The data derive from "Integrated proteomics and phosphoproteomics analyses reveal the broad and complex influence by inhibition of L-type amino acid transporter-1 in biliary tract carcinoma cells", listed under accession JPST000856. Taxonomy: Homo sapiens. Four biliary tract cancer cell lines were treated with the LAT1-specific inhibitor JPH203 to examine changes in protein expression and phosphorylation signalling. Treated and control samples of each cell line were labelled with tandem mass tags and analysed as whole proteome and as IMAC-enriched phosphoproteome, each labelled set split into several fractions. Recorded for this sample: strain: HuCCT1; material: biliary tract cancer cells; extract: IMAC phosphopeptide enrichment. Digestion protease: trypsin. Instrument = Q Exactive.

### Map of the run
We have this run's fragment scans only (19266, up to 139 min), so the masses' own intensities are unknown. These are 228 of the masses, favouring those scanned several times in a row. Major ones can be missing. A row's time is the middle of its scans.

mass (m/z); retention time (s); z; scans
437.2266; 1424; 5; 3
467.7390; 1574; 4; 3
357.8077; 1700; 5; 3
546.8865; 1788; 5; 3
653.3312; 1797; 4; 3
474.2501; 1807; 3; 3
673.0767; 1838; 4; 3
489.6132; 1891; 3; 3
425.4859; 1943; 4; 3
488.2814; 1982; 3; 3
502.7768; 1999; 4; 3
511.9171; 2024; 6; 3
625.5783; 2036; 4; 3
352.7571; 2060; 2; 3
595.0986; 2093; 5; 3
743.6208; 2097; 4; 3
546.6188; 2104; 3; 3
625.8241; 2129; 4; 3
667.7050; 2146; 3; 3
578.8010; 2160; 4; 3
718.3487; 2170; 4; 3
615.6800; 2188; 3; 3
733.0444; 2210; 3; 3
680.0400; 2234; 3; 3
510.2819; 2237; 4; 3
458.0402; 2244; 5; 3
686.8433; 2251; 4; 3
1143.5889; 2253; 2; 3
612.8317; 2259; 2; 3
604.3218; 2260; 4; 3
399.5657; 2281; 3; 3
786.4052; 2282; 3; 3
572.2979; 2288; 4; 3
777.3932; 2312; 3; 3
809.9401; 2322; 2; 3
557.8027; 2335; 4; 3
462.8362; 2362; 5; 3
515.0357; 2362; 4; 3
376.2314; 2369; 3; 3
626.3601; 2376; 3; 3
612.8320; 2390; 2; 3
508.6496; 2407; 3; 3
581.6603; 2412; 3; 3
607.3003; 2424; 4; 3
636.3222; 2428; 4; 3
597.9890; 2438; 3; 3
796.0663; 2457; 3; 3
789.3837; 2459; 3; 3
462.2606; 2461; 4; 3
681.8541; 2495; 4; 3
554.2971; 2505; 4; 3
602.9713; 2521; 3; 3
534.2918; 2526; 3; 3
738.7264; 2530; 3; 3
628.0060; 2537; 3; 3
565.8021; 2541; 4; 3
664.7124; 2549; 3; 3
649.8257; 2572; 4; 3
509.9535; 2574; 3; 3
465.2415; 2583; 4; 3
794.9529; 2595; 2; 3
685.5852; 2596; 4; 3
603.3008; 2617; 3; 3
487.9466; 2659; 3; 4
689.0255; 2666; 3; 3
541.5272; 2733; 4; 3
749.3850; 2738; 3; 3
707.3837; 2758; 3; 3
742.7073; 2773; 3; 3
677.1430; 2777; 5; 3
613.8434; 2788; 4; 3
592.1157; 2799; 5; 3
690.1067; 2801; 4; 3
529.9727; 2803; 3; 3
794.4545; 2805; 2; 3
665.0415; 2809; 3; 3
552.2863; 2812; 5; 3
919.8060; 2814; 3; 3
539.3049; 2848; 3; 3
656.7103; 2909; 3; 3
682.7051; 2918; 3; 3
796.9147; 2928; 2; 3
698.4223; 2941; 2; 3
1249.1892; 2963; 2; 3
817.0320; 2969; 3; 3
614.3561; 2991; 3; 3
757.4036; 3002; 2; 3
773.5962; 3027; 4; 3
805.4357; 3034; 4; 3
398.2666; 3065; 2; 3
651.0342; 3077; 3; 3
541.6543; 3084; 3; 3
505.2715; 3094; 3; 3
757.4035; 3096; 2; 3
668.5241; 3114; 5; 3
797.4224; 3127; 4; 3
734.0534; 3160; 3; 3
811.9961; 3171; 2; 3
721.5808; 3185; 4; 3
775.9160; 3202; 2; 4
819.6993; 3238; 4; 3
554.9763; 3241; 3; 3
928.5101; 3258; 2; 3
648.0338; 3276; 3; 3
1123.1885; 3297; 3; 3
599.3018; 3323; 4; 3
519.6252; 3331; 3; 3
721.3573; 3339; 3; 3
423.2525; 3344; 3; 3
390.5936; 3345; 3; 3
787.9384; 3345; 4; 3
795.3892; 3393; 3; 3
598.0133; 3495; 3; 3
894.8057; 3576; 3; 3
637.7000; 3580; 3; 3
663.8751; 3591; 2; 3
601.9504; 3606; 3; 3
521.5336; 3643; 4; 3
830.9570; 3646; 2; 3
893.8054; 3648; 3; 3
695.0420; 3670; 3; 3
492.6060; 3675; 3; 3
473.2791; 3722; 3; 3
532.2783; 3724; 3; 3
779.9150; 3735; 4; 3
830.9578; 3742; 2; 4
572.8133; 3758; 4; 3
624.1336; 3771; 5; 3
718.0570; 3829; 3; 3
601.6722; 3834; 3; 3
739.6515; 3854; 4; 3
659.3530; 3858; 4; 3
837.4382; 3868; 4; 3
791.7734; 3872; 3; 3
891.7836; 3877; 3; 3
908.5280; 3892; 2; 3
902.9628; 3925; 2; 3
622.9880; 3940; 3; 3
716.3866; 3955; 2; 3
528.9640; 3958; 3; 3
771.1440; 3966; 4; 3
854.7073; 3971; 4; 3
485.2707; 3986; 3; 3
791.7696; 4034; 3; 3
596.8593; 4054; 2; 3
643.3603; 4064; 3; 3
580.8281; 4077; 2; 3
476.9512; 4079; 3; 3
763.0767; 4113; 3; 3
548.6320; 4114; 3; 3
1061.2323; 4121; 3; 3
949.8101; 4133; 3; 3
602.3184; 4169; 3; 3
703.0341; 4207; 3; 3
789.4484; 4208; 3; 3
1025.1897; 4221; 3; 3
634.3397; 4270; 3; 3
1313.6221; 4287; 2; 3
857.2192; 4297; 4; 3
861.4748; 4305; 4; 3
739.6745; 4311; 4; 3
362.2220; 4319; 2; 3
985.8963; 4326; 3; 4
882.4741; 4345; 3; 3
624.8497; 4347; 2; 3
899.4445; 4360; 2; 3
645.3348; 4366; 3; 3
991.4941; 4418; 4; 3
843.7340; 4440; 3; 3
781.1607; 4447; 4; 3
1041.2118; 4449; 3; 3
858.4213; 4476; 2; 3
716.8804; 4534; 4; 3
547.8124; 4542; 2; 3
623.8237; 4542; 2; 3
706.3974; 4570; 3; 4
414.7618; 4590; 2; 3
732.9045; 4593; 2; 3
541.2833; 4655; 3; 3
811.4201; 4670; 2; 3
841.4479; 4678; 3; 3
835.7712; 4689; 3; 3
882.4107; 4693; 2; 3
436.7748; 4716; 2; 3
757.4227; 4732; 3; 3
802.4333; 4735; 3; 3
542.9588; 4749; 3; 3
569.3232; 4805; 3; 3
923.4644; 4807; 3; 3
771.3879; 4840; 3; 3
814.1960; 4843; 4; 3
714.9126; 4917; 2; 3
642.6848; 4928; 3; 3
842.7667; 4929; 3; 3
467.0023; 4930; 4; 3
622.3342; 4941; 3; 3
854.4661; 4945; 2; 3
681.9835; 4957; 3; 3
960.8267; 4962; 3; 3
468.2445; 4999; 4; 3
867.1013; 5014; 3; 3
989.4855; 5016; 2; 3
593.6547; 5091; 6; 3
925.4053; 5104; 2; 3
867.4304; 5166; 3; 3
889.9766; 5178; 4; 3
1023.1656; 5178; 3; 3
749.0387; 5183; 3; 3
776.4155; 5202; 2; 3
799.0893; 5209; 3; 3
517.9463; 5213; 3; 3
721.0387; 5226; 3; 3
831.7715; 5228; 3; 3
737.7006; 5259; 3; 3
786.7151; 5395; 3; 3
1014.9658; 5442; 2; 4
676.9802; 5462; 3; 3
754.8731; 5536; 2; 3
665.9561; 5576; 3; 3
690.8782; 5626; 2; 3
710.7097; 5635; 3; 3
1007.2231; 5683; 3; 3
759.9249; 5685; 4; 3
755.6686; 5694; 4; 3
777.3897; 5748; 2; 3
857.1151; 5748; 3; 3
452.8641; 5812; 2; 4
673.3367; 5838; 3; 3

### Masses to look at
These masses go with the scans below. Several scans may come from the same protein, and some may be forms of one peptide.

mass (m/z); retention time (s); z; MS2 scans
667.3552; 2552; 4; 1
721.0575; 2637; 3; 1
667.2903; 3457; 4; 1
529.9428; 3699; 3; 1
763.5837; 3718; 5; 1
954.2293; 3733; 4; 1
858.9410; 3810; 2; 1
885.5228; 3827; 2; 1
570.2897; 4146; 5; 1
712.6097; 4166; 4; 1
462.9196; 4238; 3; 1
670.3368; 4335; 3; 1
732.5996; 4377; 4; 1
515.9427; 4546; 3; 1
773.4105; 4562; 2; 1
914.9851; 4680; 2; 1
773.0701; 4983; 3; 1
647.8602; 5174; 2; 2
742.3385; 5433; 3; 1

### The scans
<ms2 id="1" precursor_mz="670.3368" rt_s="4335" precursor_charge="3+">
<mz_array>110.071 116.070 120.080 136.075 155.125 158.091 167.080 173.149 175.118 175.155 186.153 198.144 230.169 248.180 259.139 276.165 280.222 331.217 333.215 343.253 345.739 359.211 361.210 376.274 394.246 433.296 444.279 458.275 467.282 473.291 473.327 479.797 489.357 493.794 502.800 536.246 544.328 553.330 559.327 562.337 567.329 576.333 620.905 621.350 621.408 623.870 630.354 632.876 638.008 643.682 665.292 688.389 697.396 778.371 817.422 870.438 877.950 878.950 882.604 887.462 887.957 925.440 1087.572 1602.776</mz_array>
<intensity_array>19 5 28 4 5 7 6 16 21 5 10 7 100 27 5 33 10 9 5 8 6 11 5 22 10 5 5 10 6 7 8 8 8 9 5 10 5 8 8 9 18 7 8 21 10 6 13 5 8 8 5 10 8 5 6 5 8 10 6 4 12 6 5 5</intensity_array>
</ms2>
Suggested sequence: (tmt)-MK(tmt)S(ph)QAFIEMETR - 0.99
Source protein: Matrin-3 (MATR3, P43243)
Fragment assignments: y1 = 175.12, y2 = 276.17, y4 = 536.25, y5 = 665.29, y6 = 778.37, y7 = 925.44, b1 = 361.21, y1-NH3 = 158.09, y2-NH3 = 259.14, b3-H3PO4++ = 394.25, b4-H3PO4++ = 458.28, b5-H3PO4++ = 493.79, b6-H3PO4++ = 567.33, b7-H3PO4++ = 623.87, b8-H3PO4++ = 688.39, a1 = 333.22, imm F = 120.08, tag ion = 230.17

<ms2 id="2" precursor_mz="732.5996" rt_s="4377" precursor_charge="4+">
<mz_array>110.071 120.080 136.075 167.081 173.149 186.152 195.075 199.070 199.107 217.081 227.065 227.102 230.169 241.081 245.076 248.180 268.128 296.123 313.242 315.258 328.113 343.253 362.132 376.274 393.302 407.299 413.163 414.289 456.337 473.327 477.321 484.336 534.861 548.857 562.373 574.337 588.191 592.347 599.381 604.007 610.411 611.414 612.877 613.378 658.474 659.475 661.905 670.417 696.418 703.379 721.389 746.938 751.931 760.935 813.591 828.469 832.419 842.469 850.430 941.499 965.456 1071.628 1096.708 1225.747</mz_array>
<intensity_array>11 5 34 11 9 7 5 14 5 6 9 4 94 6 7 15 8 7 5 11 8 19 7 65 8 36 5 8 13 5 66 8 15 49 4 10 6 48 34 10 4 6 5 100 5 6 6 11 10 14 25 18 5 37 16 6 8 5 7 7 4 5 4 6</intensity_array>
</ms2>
Suggested sequence: (tmt)-LLK(tmt)PGEEPS(ph)EYT(ph)DEEDTK(tmt) - 0.80; else (tmt)-LLK(tmt)PGEEPS(ph)EY(ph)TDEEDTK(tmt) - 0.20
Source protein: Membrane-associated progesterone receptor component 2 (PGRMC2, O15173)
Fragment assignments for the first candidate: y1 = 376.27, y2 = 477.32, y3 = 592.35, y4 = 721.39, y5 = 850.43, y6 = 965.46, b1 = 343.25, b2 = 456.34, b3 = 813.59, b3++ = 407.30, b5++ = 484.34, b6 = 1096.71, b6++ = 548.86, b7 = 1225.75, b7++ = 613.38, b8++ = 661.91, y3-H2O = 574.34, y4-H2O = 703.38, y5-H2O = 832.42, b9-H3PO4++ = 696.42, b10-H3PO4++ = 760.94, b11-H3PO4++ = 842.47, a1 = 315.26, int(DT-H2O) = 199.07, int(EP-CO) = 199.11, int(DT) = 217.08, int(DE-H2O) = 227.07, int(EP) = 227.10, int(DE) = 245.08, int(PGEE) = 413.16, imm Y = 136.08, tag ion = 230.17

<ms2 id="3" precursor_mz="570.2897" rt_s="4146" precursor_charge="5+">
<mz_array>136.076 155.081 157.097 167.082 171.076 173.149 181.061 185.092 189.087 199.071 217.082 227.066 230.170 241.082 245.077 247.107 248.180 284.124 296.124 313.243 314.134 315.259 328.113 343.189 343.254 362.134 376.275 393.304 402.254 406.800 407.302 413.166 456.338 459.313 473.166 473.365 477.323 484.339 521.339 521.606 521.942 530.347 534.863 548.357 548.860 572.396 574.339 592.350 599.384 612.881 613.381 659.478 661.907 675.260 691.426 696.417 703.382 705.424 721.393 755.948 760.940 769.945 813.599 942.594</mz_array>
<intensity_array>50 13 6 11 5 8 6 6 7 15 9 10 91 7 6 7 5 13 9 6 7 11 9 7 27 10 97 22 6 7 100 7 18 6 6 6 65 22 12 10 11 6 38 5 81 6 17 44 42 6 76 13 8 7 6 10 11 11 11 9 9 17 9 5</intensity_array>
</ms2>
Suggested sequence: (tmt)-LLK(tmt)PGEEPSEYT(ph)DEEDTK(tmt) - 0.40; else (tmt)-LLK(tmt)PGEEPSEY(ph)TDEEDTK(tmt) - 0.40; else (tmt)-LLK(tmt)PGEEPS(ph)EYTDEEDTK(tmt) - 0.15
Source protein: Membrane-associated progesterone receptor component 2 (PGRMC2, O15173)
Fragment assignments for the first candidate: y1 = 376.28, y2 = 477.32, y3 = 592.35, y4 = 721.39, b1 = 343.25, b2 = 456.34, b3 = 813.60, b3++ = 407.30, b5++ = 484.34, b6++ = 548.86, b7++ = 613.38, b8++ = 661.91, b9++ = 705.42, b10++ = 769.95, y2-H2O = 459.31, y3-H2O = 574.34, y4-H2O = 703.38, b9-H2O++ = 696.42, b10-H2O++ = 760.94, a1 = 315.26, int(PG) = 155.08, int(PS-CO) = 157.10, int(PS-H2O) = 167.08, int(PS) = 185.09, int(SE-CO) = 189.09, int(SE-H2O) = 199.07, int(SE) = 217.08, int(DE-H2O) = 227.07, int(DE) = 245.08, int(PGE) = 284.12, int(EPS-H2O) = 296.12, int(EPS) = 314.13, int(PGEE) = 413.17, imm Y = 136.08, tag ion = 230.17

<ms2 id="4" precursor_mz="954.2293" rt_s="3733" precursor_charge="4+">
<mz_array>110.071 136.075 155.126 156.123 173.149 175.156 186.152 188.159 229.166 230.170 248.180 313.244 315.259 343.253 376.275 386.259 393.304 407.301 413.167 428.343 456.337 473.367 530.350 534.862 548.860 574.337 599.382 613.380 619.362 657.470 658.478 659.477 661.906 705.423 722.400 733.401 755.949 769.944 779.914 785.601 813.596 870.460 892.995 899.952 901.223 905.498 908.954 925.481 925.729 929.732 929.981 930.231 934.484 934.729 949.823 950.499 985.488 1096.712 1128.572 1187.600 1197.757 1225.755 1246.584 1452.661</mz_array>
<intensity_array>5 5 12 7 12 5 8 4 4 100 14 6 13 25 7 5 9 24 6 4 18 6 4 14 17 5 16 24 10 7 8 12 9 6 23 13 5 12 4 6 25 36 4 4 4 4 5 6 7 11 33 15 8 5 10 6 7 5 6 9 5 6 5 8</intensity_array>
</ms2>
Suggested sequence: (tmt)-LLK(tmt)PGEEPSEYT(ph)DEEDTK(tmt)DHNK(tmt)QD - 0.85; else (tmt)-LLK(tmt)PGEEPSEY(ph)TDEEDTK(tmt)DHNK(tmt)QD - 0.10
Source protein: Membrane-associated progesterone receptor component 2 (PGRMC2, O15173)
Fragment assignments for the first candidate: y3 = 619.36, y4 = 733.40, y5 = 870.46, y6 = 985.49, y8++ = 722.40, y9++ = 779.91, y11++ = 908.95, b1 = 343.25, b2 = 456.34, b3 = 813.60, b3++ = 407.30, b6 = 1096.71, b6++ = 548.86, b7 = 1225.76, b7++ = 613.38, b8++ = 661.91, b9++ = 705.42, b10++ = 769.94, y11-H2O++ = 899.95, b12-H3PO4++ = 893.00, b13-H3PO4++ = 950.50, a1 = 315.26, a2 = 428.34, a3 = 785.60, a7 = 1197.76, precursor-H3PO4++++ = 929.73, int(PGEE) = 413.17, int(DTK(tmt)) = 574.34, imm H = 110.07, imm Y = 136.08, tag ion = 230.17, precursor-H3PO4++++ 13C = 929.98, precursor-H3PO4++++ 13C2 = 930.23

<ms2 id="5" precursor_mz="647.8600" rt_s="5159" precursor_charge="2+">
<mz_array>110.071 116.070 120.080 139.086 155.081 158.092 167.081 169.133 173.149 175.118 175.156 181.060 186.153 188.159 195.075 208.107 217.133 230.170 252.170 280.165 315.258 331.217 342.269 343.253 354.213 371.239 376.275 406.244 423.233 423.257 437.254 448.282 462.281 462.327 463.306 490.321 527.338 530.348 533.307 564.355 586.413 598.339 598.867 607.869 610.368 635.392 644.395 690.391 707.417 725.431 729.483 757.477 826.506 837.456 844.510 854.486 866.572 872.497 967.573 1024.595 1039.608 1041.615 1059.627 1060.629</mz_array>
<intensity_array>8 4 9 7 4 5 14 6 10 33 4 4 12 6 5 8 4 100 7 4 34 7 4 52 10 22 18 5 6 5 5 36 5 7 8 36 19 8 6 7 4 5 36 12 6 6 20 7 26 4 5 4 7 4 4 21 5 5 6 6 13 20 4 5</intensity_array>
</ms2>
Suggested sequence: (tmt)-IFPGLS(ph)PVR - 0.99
Source protein: F-actin-uncapping protein LRRC16A (CARMIL1, Q5VZK9)
Fragment assignments: y1 = 175.12, y3 = 371.24, b1 = 343.25, b2 = 490.32, b4 = 644.40, b5 = 757.48, y1-NH3 = 158.09, y3-NH3 = 354.21, y6-H3PO4 = 610.37, y7-H3PO4 = 707.42, y8-H3PO4 = 854.49, b6-H3PO4 = 826.51, a1 = 315.26, a2 = 462.33, a5 = 729.48, precursor-H3PO4++ = 598.87, int(PG) = 155.08, imm F = 120.08, tag ion = 230.17

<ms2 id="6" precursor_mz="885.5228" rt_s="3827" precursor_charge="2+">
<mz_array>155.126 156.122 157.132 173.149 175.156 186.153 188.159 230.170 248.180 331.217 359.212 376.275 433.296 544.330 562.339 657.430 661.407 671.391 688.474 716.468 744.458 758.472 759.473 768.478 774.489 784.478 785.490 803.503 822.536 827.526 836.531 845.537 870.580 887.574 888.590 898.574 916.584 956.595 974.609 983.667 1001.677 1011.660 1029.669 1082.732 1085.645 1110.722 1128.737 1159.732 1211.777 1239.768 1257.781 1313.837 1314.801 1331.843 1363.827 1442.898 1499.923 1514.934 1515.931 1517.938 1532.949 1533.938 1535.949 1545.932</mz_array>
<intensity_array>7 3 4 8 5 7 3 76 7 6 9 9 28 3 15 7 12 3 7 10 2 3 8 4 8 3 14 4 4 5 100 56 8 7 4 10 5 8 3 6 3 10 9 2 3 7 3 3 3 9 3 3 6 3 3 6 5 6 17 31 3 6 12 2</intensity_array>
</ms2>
Suggested sequence: (tmt)-EK(tmt)S(ph)LIVEGK(tmt) - 0.99
Source protein: Protein DEK (DEK, P35659)
Fragment assignments: y1 = 376.28, y2 = 433.30, y3 = 562.34, y4 = 661.41, y5 = 774.49, y6 = 887.57, b1 = 359.21, b2 = 716.47, y3-H2O = 544.33, y7-H3PO4 = 956.60, y8-H3PO4++ = 657.43, b3-H3PO4 = 785.49, b4-H3PO4 = 898.57, b5-H3PO4 = 1011.66, b6-H3PO4 = 1110.72, b7-H3PO4 = 1239.77, a1 = 331.22, a2 = 688.47, precursor-H3PO4++ = 836.53, tag ion = 230.17

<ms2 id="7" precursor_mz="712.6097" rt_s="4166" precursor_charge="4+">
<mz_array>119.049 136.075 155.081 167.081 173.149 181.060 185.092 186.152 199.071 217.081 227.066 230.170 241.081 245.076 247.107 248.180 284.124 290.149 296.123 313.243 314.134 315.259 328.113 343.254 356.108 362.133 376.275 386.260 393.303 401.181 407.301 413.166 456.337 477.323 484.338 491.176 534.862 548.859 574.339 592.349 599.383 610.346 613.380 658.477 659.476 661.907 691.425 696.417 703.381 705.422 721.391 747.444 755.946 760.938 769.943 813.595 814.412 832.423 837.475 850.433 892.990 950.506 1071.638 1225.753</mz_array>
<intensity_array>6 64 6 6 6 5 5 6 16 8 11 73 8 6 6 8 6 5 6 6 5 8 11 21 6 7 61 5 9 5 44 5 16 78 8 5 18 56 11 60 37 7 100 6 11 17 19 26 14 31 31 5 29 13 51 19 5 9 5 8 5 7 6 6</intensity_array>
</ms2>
Compared with scan 4, the neutral mass is about 966.48 Da lighter. Shared peaks include that scan's b1, b2, b3, b3++, b6++, b7, b7++ and b8++.
Suggested sequence: (tmt)-LLK(tmt)PGEEPS(ph)EYTDEEDTK(tmt) - 0.60; else (tmt)-LLK(tmt)PGEEPSEYT(ph)DEEDTK(tmt) - 0.35
Source protein: Membrane-associated progesterone receptor component 2 (PGRMC2, O15173)
Fragment assignments for the first candidate: y1 = 376.28, y2 = 477.32, y3 = 592.35, y4 = 721.39, y5 = 850.43, b1 = 343.25, b2 = 456.34, b3 = 813.60, b3++ = 407.30, b5++ = 484.34, b6++ = 548.86, b7 = 1225.75, b7++ = 613.38, b8++ = 661.91, y3-H2O = 574.34, y4-H2O = 703.38, y5-H2O = 832.42, b9-H3PO4++ = 696.42, b10-H3PO4++ = 760.94, b12-H3PO4++ = 892.99, b13-H3PO4++ = 950.51, a1 = 315.26, int(PG) = 155.08, int(TD-H2O) = 199.07, int(TD) = 217.08, int(DE-H2O) = 227.07, int(DE) = 245.08, int(PGE) = 284.12, int(PGEE) = 413.17, imm Y = 136.08, tag ion = 230.17

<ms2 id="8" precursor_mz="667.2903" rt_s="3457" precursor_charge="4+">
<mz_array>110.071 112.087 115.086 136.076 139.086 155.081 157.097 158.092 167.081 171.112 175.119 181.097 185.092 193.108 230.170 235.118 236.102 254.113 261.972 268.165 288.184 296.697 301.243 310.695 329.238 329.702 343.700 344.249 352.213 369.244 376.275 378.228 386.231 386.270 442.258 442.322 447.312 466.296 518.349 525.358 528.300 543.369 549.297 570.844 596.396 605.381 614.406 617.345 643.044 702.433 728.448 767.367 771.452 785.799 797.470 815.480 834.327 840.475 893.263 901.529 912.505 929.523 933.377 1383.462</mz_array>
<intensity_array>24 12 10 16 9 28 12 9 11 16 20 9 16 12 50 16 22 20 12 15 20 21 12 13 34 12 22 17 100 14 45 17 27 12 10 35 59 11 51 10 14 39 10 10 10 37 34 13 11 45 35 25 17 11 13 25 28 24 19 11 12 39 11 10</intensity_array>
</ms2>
Suggested sequence: none found

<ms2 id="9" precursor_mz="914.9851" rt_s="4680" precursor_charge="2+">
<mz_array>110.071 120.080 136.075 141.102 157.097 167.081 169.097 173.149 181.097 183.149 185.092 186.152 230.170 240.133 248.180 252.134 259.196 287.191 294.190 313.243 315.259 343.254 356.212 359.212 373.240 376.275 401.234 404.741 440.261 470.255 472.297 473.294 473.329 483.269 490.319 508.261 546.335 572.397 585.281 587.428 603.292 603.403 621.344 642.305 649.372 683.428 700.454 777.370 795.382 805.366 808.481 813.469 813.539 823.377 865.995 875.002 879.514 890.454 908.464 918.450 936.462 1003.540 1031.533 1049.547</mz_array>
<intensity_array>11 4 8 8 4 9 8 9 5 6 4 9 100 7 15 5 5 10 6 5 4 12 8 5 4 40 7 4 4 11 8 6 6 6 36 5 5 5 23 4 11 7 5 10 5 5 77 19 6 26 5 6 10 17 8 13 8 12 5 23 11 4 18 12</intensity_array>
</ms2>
Suggested sequence: (tmt)-GNS(ph)DGYIIPINK(tmt) - 0.99
Source protein: Adhesion G protein-coupled receptor L2 (ADGRL2, O95490)
Fragment assignments: y1 = 376.28, y2 = 490.32, y3 = 603.40, y4 = 700.45, y5 = 813.54, b1 = 287.19, b2 = 401.23, y2-NH3 = 473.29, y4-NH3 = 683.43, b3-H3PO4 = 470.26, b4-H3PO4 = 585.28, b5-H3PO4 = 642.31, b6-H3PO4 = 805.37, b7-H3PO4 = 918.45, b8-H3PO4 = 1031.53, a1 = 259.20, a2 = 373.24, precursor-H3PO4++ = 866.00, imm Y = 136.08, tag ion = 230.17

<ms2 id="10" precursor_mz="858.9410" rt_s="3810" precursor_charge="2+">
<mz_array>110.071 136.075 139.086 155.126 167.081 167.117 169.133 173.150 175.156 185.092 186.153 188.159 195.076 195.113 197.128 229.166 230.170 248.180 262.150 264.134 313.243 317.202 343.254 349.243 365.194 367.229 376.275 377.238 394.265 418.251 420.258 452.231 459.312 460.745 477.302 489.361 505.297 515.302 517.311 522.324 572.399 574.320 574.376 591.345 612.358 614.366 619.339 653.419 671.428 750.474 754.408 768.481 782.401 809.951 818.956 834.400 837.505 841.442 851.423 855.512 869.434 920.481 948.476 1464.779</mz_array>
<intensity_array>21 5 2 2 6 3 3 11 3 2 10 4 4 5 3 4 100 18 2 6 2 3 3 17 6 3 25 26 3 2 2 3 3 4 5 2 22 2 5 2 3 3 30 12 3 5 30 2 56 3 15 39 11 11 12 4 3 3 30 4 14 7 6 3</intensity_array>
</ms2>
Suggested sequence: (tmt)-FQNYS(ph)PPPTK(tmt) - 0.99
Source protein: E3 ubiquitin-protein ligase SH3RF2 (SH3RF2, Q8TEC5)
Fragment assignments: y1 = 376.28, y3 = 574.38, y4 = 671.43, y5 = 768.48, b1 = 377.24, b2 = 505.30, b3 = 619.34, b4 = 782.40, y2-H2O = 459.31, y4-H2O = 653.42, y5-H2O = 750.47, y6-H3PO4 = 837.51, b5-H3PO4 = 851.42, b6-H3PO4 = 948.48, a1 = 349.24, a2 = 477.30, a3 = 591.35, a4 = 754.41, precursor-H3PO4++ = 809.95, int(PP-CO) = 167.12, int(PP) = 195.11, imm Y = 136.08, tag ion = 230.17

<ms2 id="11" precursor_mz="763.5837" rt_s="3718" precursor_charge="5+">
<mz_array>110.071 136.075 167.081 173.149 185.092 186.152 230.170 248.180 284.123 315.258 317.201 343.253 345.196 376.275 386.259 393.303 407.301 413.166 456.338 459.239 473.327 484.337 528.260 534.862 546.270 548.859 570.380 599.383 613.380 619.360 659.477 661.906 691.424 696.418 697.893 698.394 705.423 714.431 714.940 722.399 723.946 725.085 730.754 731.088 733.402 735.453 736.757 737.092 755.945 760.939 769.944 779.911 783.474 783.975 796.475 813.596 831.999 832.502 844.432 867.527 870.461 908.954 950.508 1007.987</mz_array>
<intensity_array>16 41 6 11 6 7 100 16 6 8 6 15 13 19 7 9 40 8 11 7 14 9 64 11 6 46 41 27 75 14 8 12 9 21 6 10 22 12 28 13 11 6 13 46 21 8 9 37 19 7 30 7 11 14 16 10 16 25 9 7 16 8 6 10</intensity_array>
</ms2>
Same neutral mass as scan 4, at another charge and at about the same time. A modification may sit on another residue here, which would move the fragments between the two sites. Shared peaks include scan 4's b9++, b10++, y3, y4, y5, y8++, y9++ and y11++.
Suggested sequence: (tmt)-LLK(tmt)PGEEPSEY(ph)TDEEDTK(tmt)DHNK(tmt)QD - 0.55; else (tmt)-LLK(tmt)PGEEPSEYT(ph)DEEDTK(tmt)DHNK(tmt)QD - 0.35; else (tmt)-LLK(tmt)PGEEPS(ph)EYTDEEDTK(tmt)DHNK(tmt)QD - 0.05
Source protein: Membrane-associated progesterone receptor component 2 (PGRMC2, O15173)
Fragment assignments for the first candidate: y3 = 619.36, y4 = 733.40, y5 = 870.46, y8++ = 722.40, y9++ = 779.91, y10++ = 844.43, y11++ = 908.95, b1 = 343.25, b2 = 456.34, b3 = 813.60, b3++ = 407.30, b5++ = 484.34, b6++ = 548.86, b7++ = 613.38, b8++ = 661.91, b9++ = 705.42, b10++ = 769.94, y13-H2O++ = 1007.99, b9-H2O++ = 696.42, b10-H2O++ = 760.94, a1 = 315.26, int(PGE) = 284.12, int(PGEE) = 413.17, imm H = 110.07, imm Y = 136.08, tag ion = 230.17

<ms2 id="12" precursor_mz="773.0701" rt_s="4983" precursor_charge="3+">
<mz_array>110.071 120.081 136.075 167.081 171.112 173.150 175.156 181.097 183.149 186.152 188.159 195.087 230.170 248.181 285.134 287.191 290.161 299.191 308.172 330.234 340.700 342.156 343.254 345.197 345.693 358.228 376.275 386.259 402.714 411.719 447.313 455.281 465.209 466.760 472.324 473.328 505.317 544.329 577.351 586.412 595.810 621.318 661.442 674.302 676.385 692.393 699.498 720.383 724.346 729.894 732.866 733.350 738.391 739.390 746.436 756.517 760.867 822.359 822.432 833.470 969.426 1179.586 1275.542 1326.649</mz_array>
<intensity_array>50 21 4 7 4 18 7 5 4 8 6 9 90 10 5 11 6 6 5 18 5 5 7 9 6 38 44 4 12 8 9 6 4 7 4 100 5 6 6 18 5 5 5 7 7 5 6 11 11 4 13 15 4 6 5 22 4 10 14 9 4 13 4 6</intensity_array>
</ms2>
Suggested sequence: (tmt)-GAPPSS(ph)NIEDFHGLLPK(tmt) - 0.50; else (tmt)-GAPPS(ph)SNIEDFHGLLPK(tmt) - 0.45
Source protein: Matrin-3 (MATR3, P43243)
Fragment assignments for the first candidate: y1 = 376.28, y2 = 473.33, y3 = 586.41, y4 = 699.50, y5 = 756.52, b1 = 287.19, b2 = 358.23, b3 = 455.28, b7-H3PO4 = 822.43, b10-H3PO4 = 1179.59, b11-H3PO4 = 1326.65, b13-H3PO4++ = 760.87, a2 = 330.23, int(GL) = 171.11, int(HG) = 195.09, int(FH) = 285.13, int(HGL) = 308.17, int(FHG) = 342.16, imm H = 110.07, imm F = 120.08, tag ion = 230.17

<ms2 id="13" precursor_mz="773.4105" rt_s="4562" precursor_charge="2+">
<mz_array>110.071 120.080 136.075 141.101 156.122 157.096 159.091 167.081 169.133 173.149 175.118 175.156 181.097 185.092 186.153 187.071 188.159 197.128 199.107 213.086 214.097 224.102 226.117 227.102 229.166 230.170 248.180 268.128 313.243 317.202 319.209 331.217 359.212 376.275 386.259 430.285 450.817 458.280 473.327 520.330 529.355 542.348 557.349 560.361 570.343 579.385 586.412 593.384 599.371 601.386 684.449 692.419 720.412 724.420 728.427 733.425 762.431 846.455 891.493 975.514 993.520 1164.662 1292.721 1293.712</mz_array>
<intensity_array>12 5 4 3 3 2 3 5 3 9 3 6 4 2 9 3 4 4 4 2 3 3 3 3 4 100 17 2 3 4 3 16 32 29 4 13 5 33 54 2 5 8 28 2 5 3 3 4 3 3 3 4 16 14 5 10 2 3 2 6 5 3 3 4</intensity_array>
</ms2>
Suggested sequence: (tmt)-EVVYWS(ph)PK(tmt) - 0.99
Source protein: Phosphatidylcholine:ceramide cholinephosphotransferase 1 (SGMS1, Q86VZ5)
Fragment assignments: y1 = 376.28, y2 = 473.33, b1 = 359.21, b2 = 458.28, b3 = 557.35, b4 = 720.41, y3-H3PO4 = 542.35, y4-H3PO4 = 728.43, y5-H3PO4 = 891.49, b6-H3PO4 = 975.51, a1 = 331.22, a2 = 430.29, a3 = 529.36, a4 = 692.42, precursor-H3PO4++ = 724.42, imm Y = 136.08, imm W = 159.09, tag ion = 230.17

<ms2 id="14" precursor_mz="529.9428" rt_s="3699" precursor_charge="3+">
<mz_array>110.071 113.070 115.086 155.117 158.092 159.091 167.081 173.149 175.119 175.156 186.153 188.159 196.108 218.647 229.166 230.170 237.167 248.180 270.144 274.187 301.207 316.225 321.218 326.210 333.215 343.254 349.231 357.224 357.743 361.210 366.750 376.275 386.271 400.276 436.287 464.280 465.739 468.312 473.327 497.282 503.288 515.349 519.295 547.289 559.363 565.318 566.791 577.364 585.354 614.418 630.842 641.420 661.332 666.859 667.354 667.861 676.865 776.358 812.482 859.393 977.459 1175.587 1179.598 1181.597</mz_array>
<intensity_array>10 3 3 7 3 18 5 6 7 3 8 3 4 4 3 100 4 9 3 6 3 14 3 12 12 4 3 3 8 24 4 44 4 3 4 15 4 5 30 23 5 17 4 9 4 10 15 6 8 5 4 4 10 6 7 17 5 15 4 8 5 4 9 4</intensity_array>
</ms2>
Suggested sequence: (tmt)-MWNDT(ph)VRK(tmt) - 0.85
Source protein: Adhesion G protein-coupled receptor L2 (ADGRL2, O95490) (or a close relative)
Fragment assignments: y1 = 376.28, y3++ = 316.23, b1 = 361.21, b2 = 547.29, b3 = 661.33, b4 = 776.36, y2-NH3 = 515.35, y3-NH3 = 614.42, y4-H3PO4++ = 357.74, y7-H3PO4++ = 565.32, b5-H3PO4 = 859.39, a1 = 333.22, a2 = 519.30, precursor-H3PO4+++ = 497.28, imm W = 159.09, tag ion = 230.17

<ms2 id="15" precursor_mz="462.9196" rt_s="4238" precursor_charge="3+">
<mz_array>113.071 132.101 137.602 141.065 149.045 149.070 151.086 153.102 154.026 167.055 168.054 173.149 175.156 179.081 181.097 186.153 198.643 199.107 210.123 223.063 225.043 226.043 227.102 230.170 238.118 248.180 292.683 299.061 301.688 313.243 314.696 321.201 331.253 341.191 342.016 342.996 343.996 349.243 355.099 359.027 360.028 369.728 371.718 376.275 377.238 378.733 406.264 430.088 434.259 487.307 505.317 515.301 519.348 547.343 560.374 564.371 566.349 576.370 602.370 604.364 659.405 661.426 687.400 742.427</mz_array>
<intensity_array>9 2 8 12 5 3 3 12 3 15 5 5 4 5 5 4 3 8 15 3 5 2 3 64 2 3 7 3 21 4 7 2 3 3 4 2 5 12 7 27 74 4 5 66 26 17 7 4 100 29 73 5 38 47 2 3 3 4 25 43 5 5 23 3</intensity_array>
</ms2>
Suggested sequence: (tmt)-FGLGT(ph)PEK(tmt) - 0.99
Source protein: F-actin-uncapping protein LRRC16A (CARMIL1, Q5VZK9)
Fragment assignments: y1 = 376.28, y2 = 505.32, y3 = 602.37, y3++ = 301.69, b1 = 377.24, b2 = 434.26, b3 = 547.34, b4 = 604.36, y2-H2O = 487.31, y3-H2O++ = 292.68, y5-H3PO4 = 742.43, y5-H3PO4++ = 371.72, b5-H3PO4 = 687.40, a1 = 349.24, a2 = 406.26, a3 = 519.35, a4 = 576.37, int(PE-CO) = 199.11, int(PE) = 227.10, tag ion = 230.17

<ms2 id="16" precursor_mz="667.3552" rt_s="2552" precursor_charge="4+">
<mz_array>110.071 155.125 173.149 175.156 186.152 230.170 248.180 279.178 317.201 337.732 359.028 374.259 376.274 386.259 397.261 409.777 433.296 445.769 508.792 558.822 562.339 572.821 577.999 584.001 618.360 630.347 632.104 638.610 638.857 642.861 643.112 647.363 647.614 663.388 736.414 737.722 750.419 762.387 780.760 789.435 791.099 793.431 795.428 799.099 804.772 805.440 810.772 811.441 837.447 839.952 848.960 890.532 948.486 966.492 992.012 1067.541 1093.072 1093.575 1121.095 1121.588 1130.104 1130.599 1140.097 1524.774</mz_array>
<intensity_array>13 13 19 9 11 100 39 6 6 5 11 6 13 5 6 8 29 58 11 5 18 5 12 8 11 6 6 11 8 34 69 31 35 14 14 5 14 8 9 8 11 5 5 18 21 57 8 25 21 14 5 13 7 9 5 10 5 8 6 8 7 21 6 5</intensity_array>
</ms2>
Suggested sequence: (tmt)-SK(tmt)TDGS(ph)QK(tmt)TESSTEGK(tmt) - 0.99
Source protein: Matrin-3 (MATR3, P43243)
Fragment assignments: y1 = 376.27, y2 = 433.30, y3 = 562.34, y4 = 663.39, y5 = 750.42, y6 = 837.45, y7 = 966.49, y8 = 1067.54, b1 = 317.20, b2++ = 337.73, b4 = 890.53, b4++ = 445.77, y7-H2O = 948.49, y11-H3PO4++ = 811.44, y12-H3PO4++ = 839.95, b6-H3PO4++ = 508.79, b7-H3PO4++ = 572.82, precursor-H3PO4++++ = 642.86, tag ion = 230.17, precursor-H3PO4++++ 13C = 643.11

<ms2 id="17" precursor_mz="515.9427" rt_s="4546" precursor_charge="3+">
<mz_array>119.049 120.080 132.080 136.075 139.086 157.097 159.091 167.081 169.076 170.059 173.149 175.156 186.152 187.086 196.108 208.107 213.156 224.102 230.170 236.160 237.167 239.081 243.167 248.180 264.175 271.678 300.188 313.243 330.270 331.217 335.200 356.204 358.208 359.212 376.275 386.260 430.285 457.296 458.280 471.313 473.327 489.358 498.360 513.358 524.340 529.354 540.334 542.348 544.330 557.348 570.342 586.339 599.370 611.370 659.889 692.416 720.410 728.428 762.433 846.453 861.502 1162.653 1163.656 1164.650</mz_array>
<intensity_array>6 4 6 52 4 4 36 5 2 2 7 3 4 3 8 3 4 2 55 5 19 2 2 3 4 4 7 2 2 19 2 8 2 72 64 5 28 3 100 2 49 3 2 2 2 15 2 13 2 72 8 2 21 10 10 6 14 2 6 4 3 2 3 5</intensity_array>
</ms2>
The same neutral mass as scan 13, at another charge and at about the same time. Shared peaks include that scan's b1, b2, b3, b4, y1 and y2.
Suggested sequence: (tmt)-EVVYWS(ph)PK(tmt) - 0.99
Source protein: Phosphatidylcholine:ceramide cholinephosphotransferase 1 (SGMS1, Q86VZ5)
Fragment assignments: y1 = 376.28, y2 = 473.33, y2++ = 237.17, b1 = 359.21, b2 = 458.28, b3 = 557.35, b4 = 720.41, y3-H3PO4 = 542.35, y3-H3PO4++ = 271.68, y4-H3PO4 = 728.43, a1 = 331.22, a2 = 430.29, a3 = 529.35, a4 = 692.42, imm Y = 136.08, imm W = 159.09, tag ion = 230.17

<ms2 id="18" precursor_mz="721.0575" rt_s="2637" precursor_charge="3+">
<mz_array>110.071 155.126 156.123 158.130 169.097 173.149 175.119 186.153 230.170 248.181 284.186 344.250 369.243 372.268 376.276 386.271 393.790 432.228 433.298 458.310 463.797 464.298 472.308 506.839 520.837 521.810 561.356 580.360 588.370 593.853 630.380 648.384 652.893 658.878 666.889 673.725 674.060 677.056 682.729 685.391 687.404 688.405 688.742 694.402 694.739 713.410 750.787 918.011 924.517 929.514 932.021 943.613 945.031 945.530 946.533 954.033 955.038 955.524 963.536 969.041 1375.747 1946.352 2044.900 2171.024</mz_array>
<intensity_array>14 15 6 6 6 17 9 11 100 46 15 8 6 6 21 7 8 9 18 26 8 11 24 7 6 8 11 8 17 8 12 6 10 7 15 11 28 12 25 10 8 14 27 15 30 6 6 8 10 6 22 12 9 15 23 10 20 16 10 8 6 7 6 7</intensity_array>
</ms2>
Suggested sequence: (tmt)-RK(tmt)AEPYET(ph)SQGK(tmt) - 0.55; else (tmt)-RK(tmt)AEPYETS(ph)QGK(tmt) - 0.40
Source protein: Serine/threonine-protein kinase tousled-like 2 (TLK2, Q86UE8)
Fragment assignments for the first candidate: y1 = 376.28, y2 = 433.30, y3 = 561.36, y4 = 648.38, b1 = 386.27, b2++ = 372.27, b4 = 943.61, b4++ = 472.31, b5++ = 520.84, b7++ = 666.89, y4-H2O = 630.38, b4-NH3++ = 463.80, b6-NH3++ = 593.85, precursor-H3PO4+++ = 688.41, tag ion = 230.17, precursor-H3PO4+++ 13C = 688.74

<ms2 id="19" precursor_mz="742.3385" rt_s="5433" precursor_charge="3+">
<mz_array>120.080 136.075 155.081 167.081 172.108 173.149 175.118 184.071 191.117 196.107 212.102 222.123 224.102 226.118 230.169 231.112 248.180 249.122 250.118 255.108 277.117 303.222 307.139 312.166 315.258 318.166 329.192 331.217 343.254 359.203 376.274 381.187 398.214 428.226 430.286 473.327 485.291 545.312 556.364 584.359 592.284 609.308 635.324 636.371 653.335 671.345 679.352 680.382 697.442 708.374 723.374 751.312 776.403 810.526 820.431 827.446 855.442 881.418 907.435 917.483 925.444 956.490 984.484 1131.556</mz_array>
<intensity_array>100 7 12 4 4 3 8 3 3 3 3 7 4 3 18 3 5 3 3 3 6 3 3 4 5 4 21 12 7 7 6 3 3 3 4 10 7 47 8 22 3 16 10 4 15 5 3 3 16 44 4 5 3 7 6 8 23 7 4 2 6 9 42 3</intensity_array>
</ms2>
Suggested sequence: (tmt)-ISDYFEFAGGSAPGTS(ph)PGR - 0.90; else (tmt)-ISDYFEFAGGSAPGT(ph)SPGR - 0.05
Source protein: Serine/threonine-protein kinase tousled-like 2 (TLK2, Q86UE8)
Fragment assignments for the first candidate: y1 = 175.12, y3 = 329.19, y7 = 751.31, b1 = 343.25, b2 = 430.29, b3 = 545.31, b4 = 708.37, b5 = 855.44, b6 = 984.48, b7 = 1131.56, y3-NH3 = 312.17, y4-H3PO4 = 398.21, y7-H3PO4 = 653.34, y11-H3PO4 = 925.44, a1 = 315.26, a4 = 680.38, a5 = 827.45, a6 = 956.49, int(PG) = 155.08, int(APG) = 226.12, int(FE-CO) = 249.12, int(FE) = 277.12, imm F = 120.08, imm Y = 136.08, tag ion = 230.17

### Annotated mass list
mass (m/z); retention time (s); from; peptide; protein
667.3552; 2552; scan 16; (tmt)-SK(tmt)TDGS(ph)QK(tmt)TESSTEGK(tmt); MATR3
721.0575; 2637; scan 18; (tmt)-RK(tmt)AEPYET(ph)SQGK(tmt) (site uncertain); TLK2
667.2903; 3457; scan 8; not assigned; -
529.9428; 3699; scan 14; (tmt)-MWNDT(ph)VRK(tmt); ADGRL2 (or a close relative)
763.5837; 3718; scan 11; (tmt)-LLK(tmt)PGEEPSEY(ph)TDEEDTK(tmt)DHNK(tmt)QD (site uncertain); PGRMC2
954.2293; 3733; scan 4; (tmt)-LLK(tmt)PGEEPSEYT(ph)DEEDTK(tmt)DHNK(tmt)QD (site uncertain); PGRMC2
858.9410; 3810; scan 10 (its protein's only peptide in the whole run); (tmt)-FQNYS(ph)PPPTK(tmt); SH3RF2 (rests on one peptide)
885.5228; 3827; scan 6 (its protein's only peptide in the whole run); (tmt)-EK(tmt)S(ph)LIVEGK(tmt); DEK (rests on one peptide)
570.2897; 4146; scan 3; (tmt)-LLK(tmt)PGEEPSEYT(ph)DEEDTK(tmt) (site uncertain); PGRMC2
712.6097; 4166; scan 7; (tmt)-LLK(tmt)PGEEPS(ph)EYTDEEDTK(tmt) (site uncertain); PGRMC2
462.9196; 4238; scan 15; (tmt)-FGLGT(ph)PEK(tmt); CARMIL1
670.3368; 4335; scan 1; (tmt)-MK(tmt)S(ph)QAFIEMETR; MATR3
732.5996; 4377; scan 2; (tmt)-LLK(tmt)PGEEPS(ph)EYT(ph)DEEDTK(tmt) (site uncertain); PGRMC2
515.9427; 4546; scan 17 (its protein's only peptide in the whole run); (tmt)-EVVYWS(ph)PK(tmt); SGMS1 (rests on one peptide)
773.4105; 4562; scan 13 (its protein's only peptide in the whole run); (tmt)-EVVYWS(ph)PK(tmt); SGMS1 (rests on one peptide)
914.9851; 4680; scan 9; (tmt)-GNS(ph)DGYIIPINK(tmt); ADGRL2
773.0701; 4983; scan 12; (tmt)-GAPPSS(ph)NIEDFHGLLPK(tmt) (site uncertain); MATR3
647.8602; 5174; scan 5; (tmt)-IFPGLS(ph)PVR; CARMIL1
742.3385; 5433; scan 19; (tmt)-ISDYFEFAGGSAPGTS(ph)PGR (site uncertain); TLK2

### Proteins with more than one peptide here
- Scans 1, 12 and 16: 3 peptides of Matrin-3 (MATR3, P43243). These scans cover residues 271-287, 531-542 and 610-625 of its 847 residues.
- Scans 2, 3, 4, 7 and 11: 2 peptides of Membrane-associated progesterone receptor component 2 (PGRMC2, O15173). These scans cover residues 200-223 of its 223 residues.
- Scans 5 and 15: 2 peptides of F-actin-uncapping protein LRRC16A (CARMIL1, Q5VZK9). These scans cover residues 117-125 and 1224-1231 of its 1371 residues.
- Scans 9 and 14: 2 peptides of Adhesion G protein-coupled receptor L2 (ADGRL2, O95490). These scans cover residues 1139-1146 and 1428-1439 of its 1459 residues. 1 of the peptides could also come from a close relative.
- Scans 18 and 19: 2 peptides of Serine/threonine-protein kinase tousled-like 2 (TLK2, Q86UE8). These scans cover residues 65-76 and 84-102 of its 772 residues.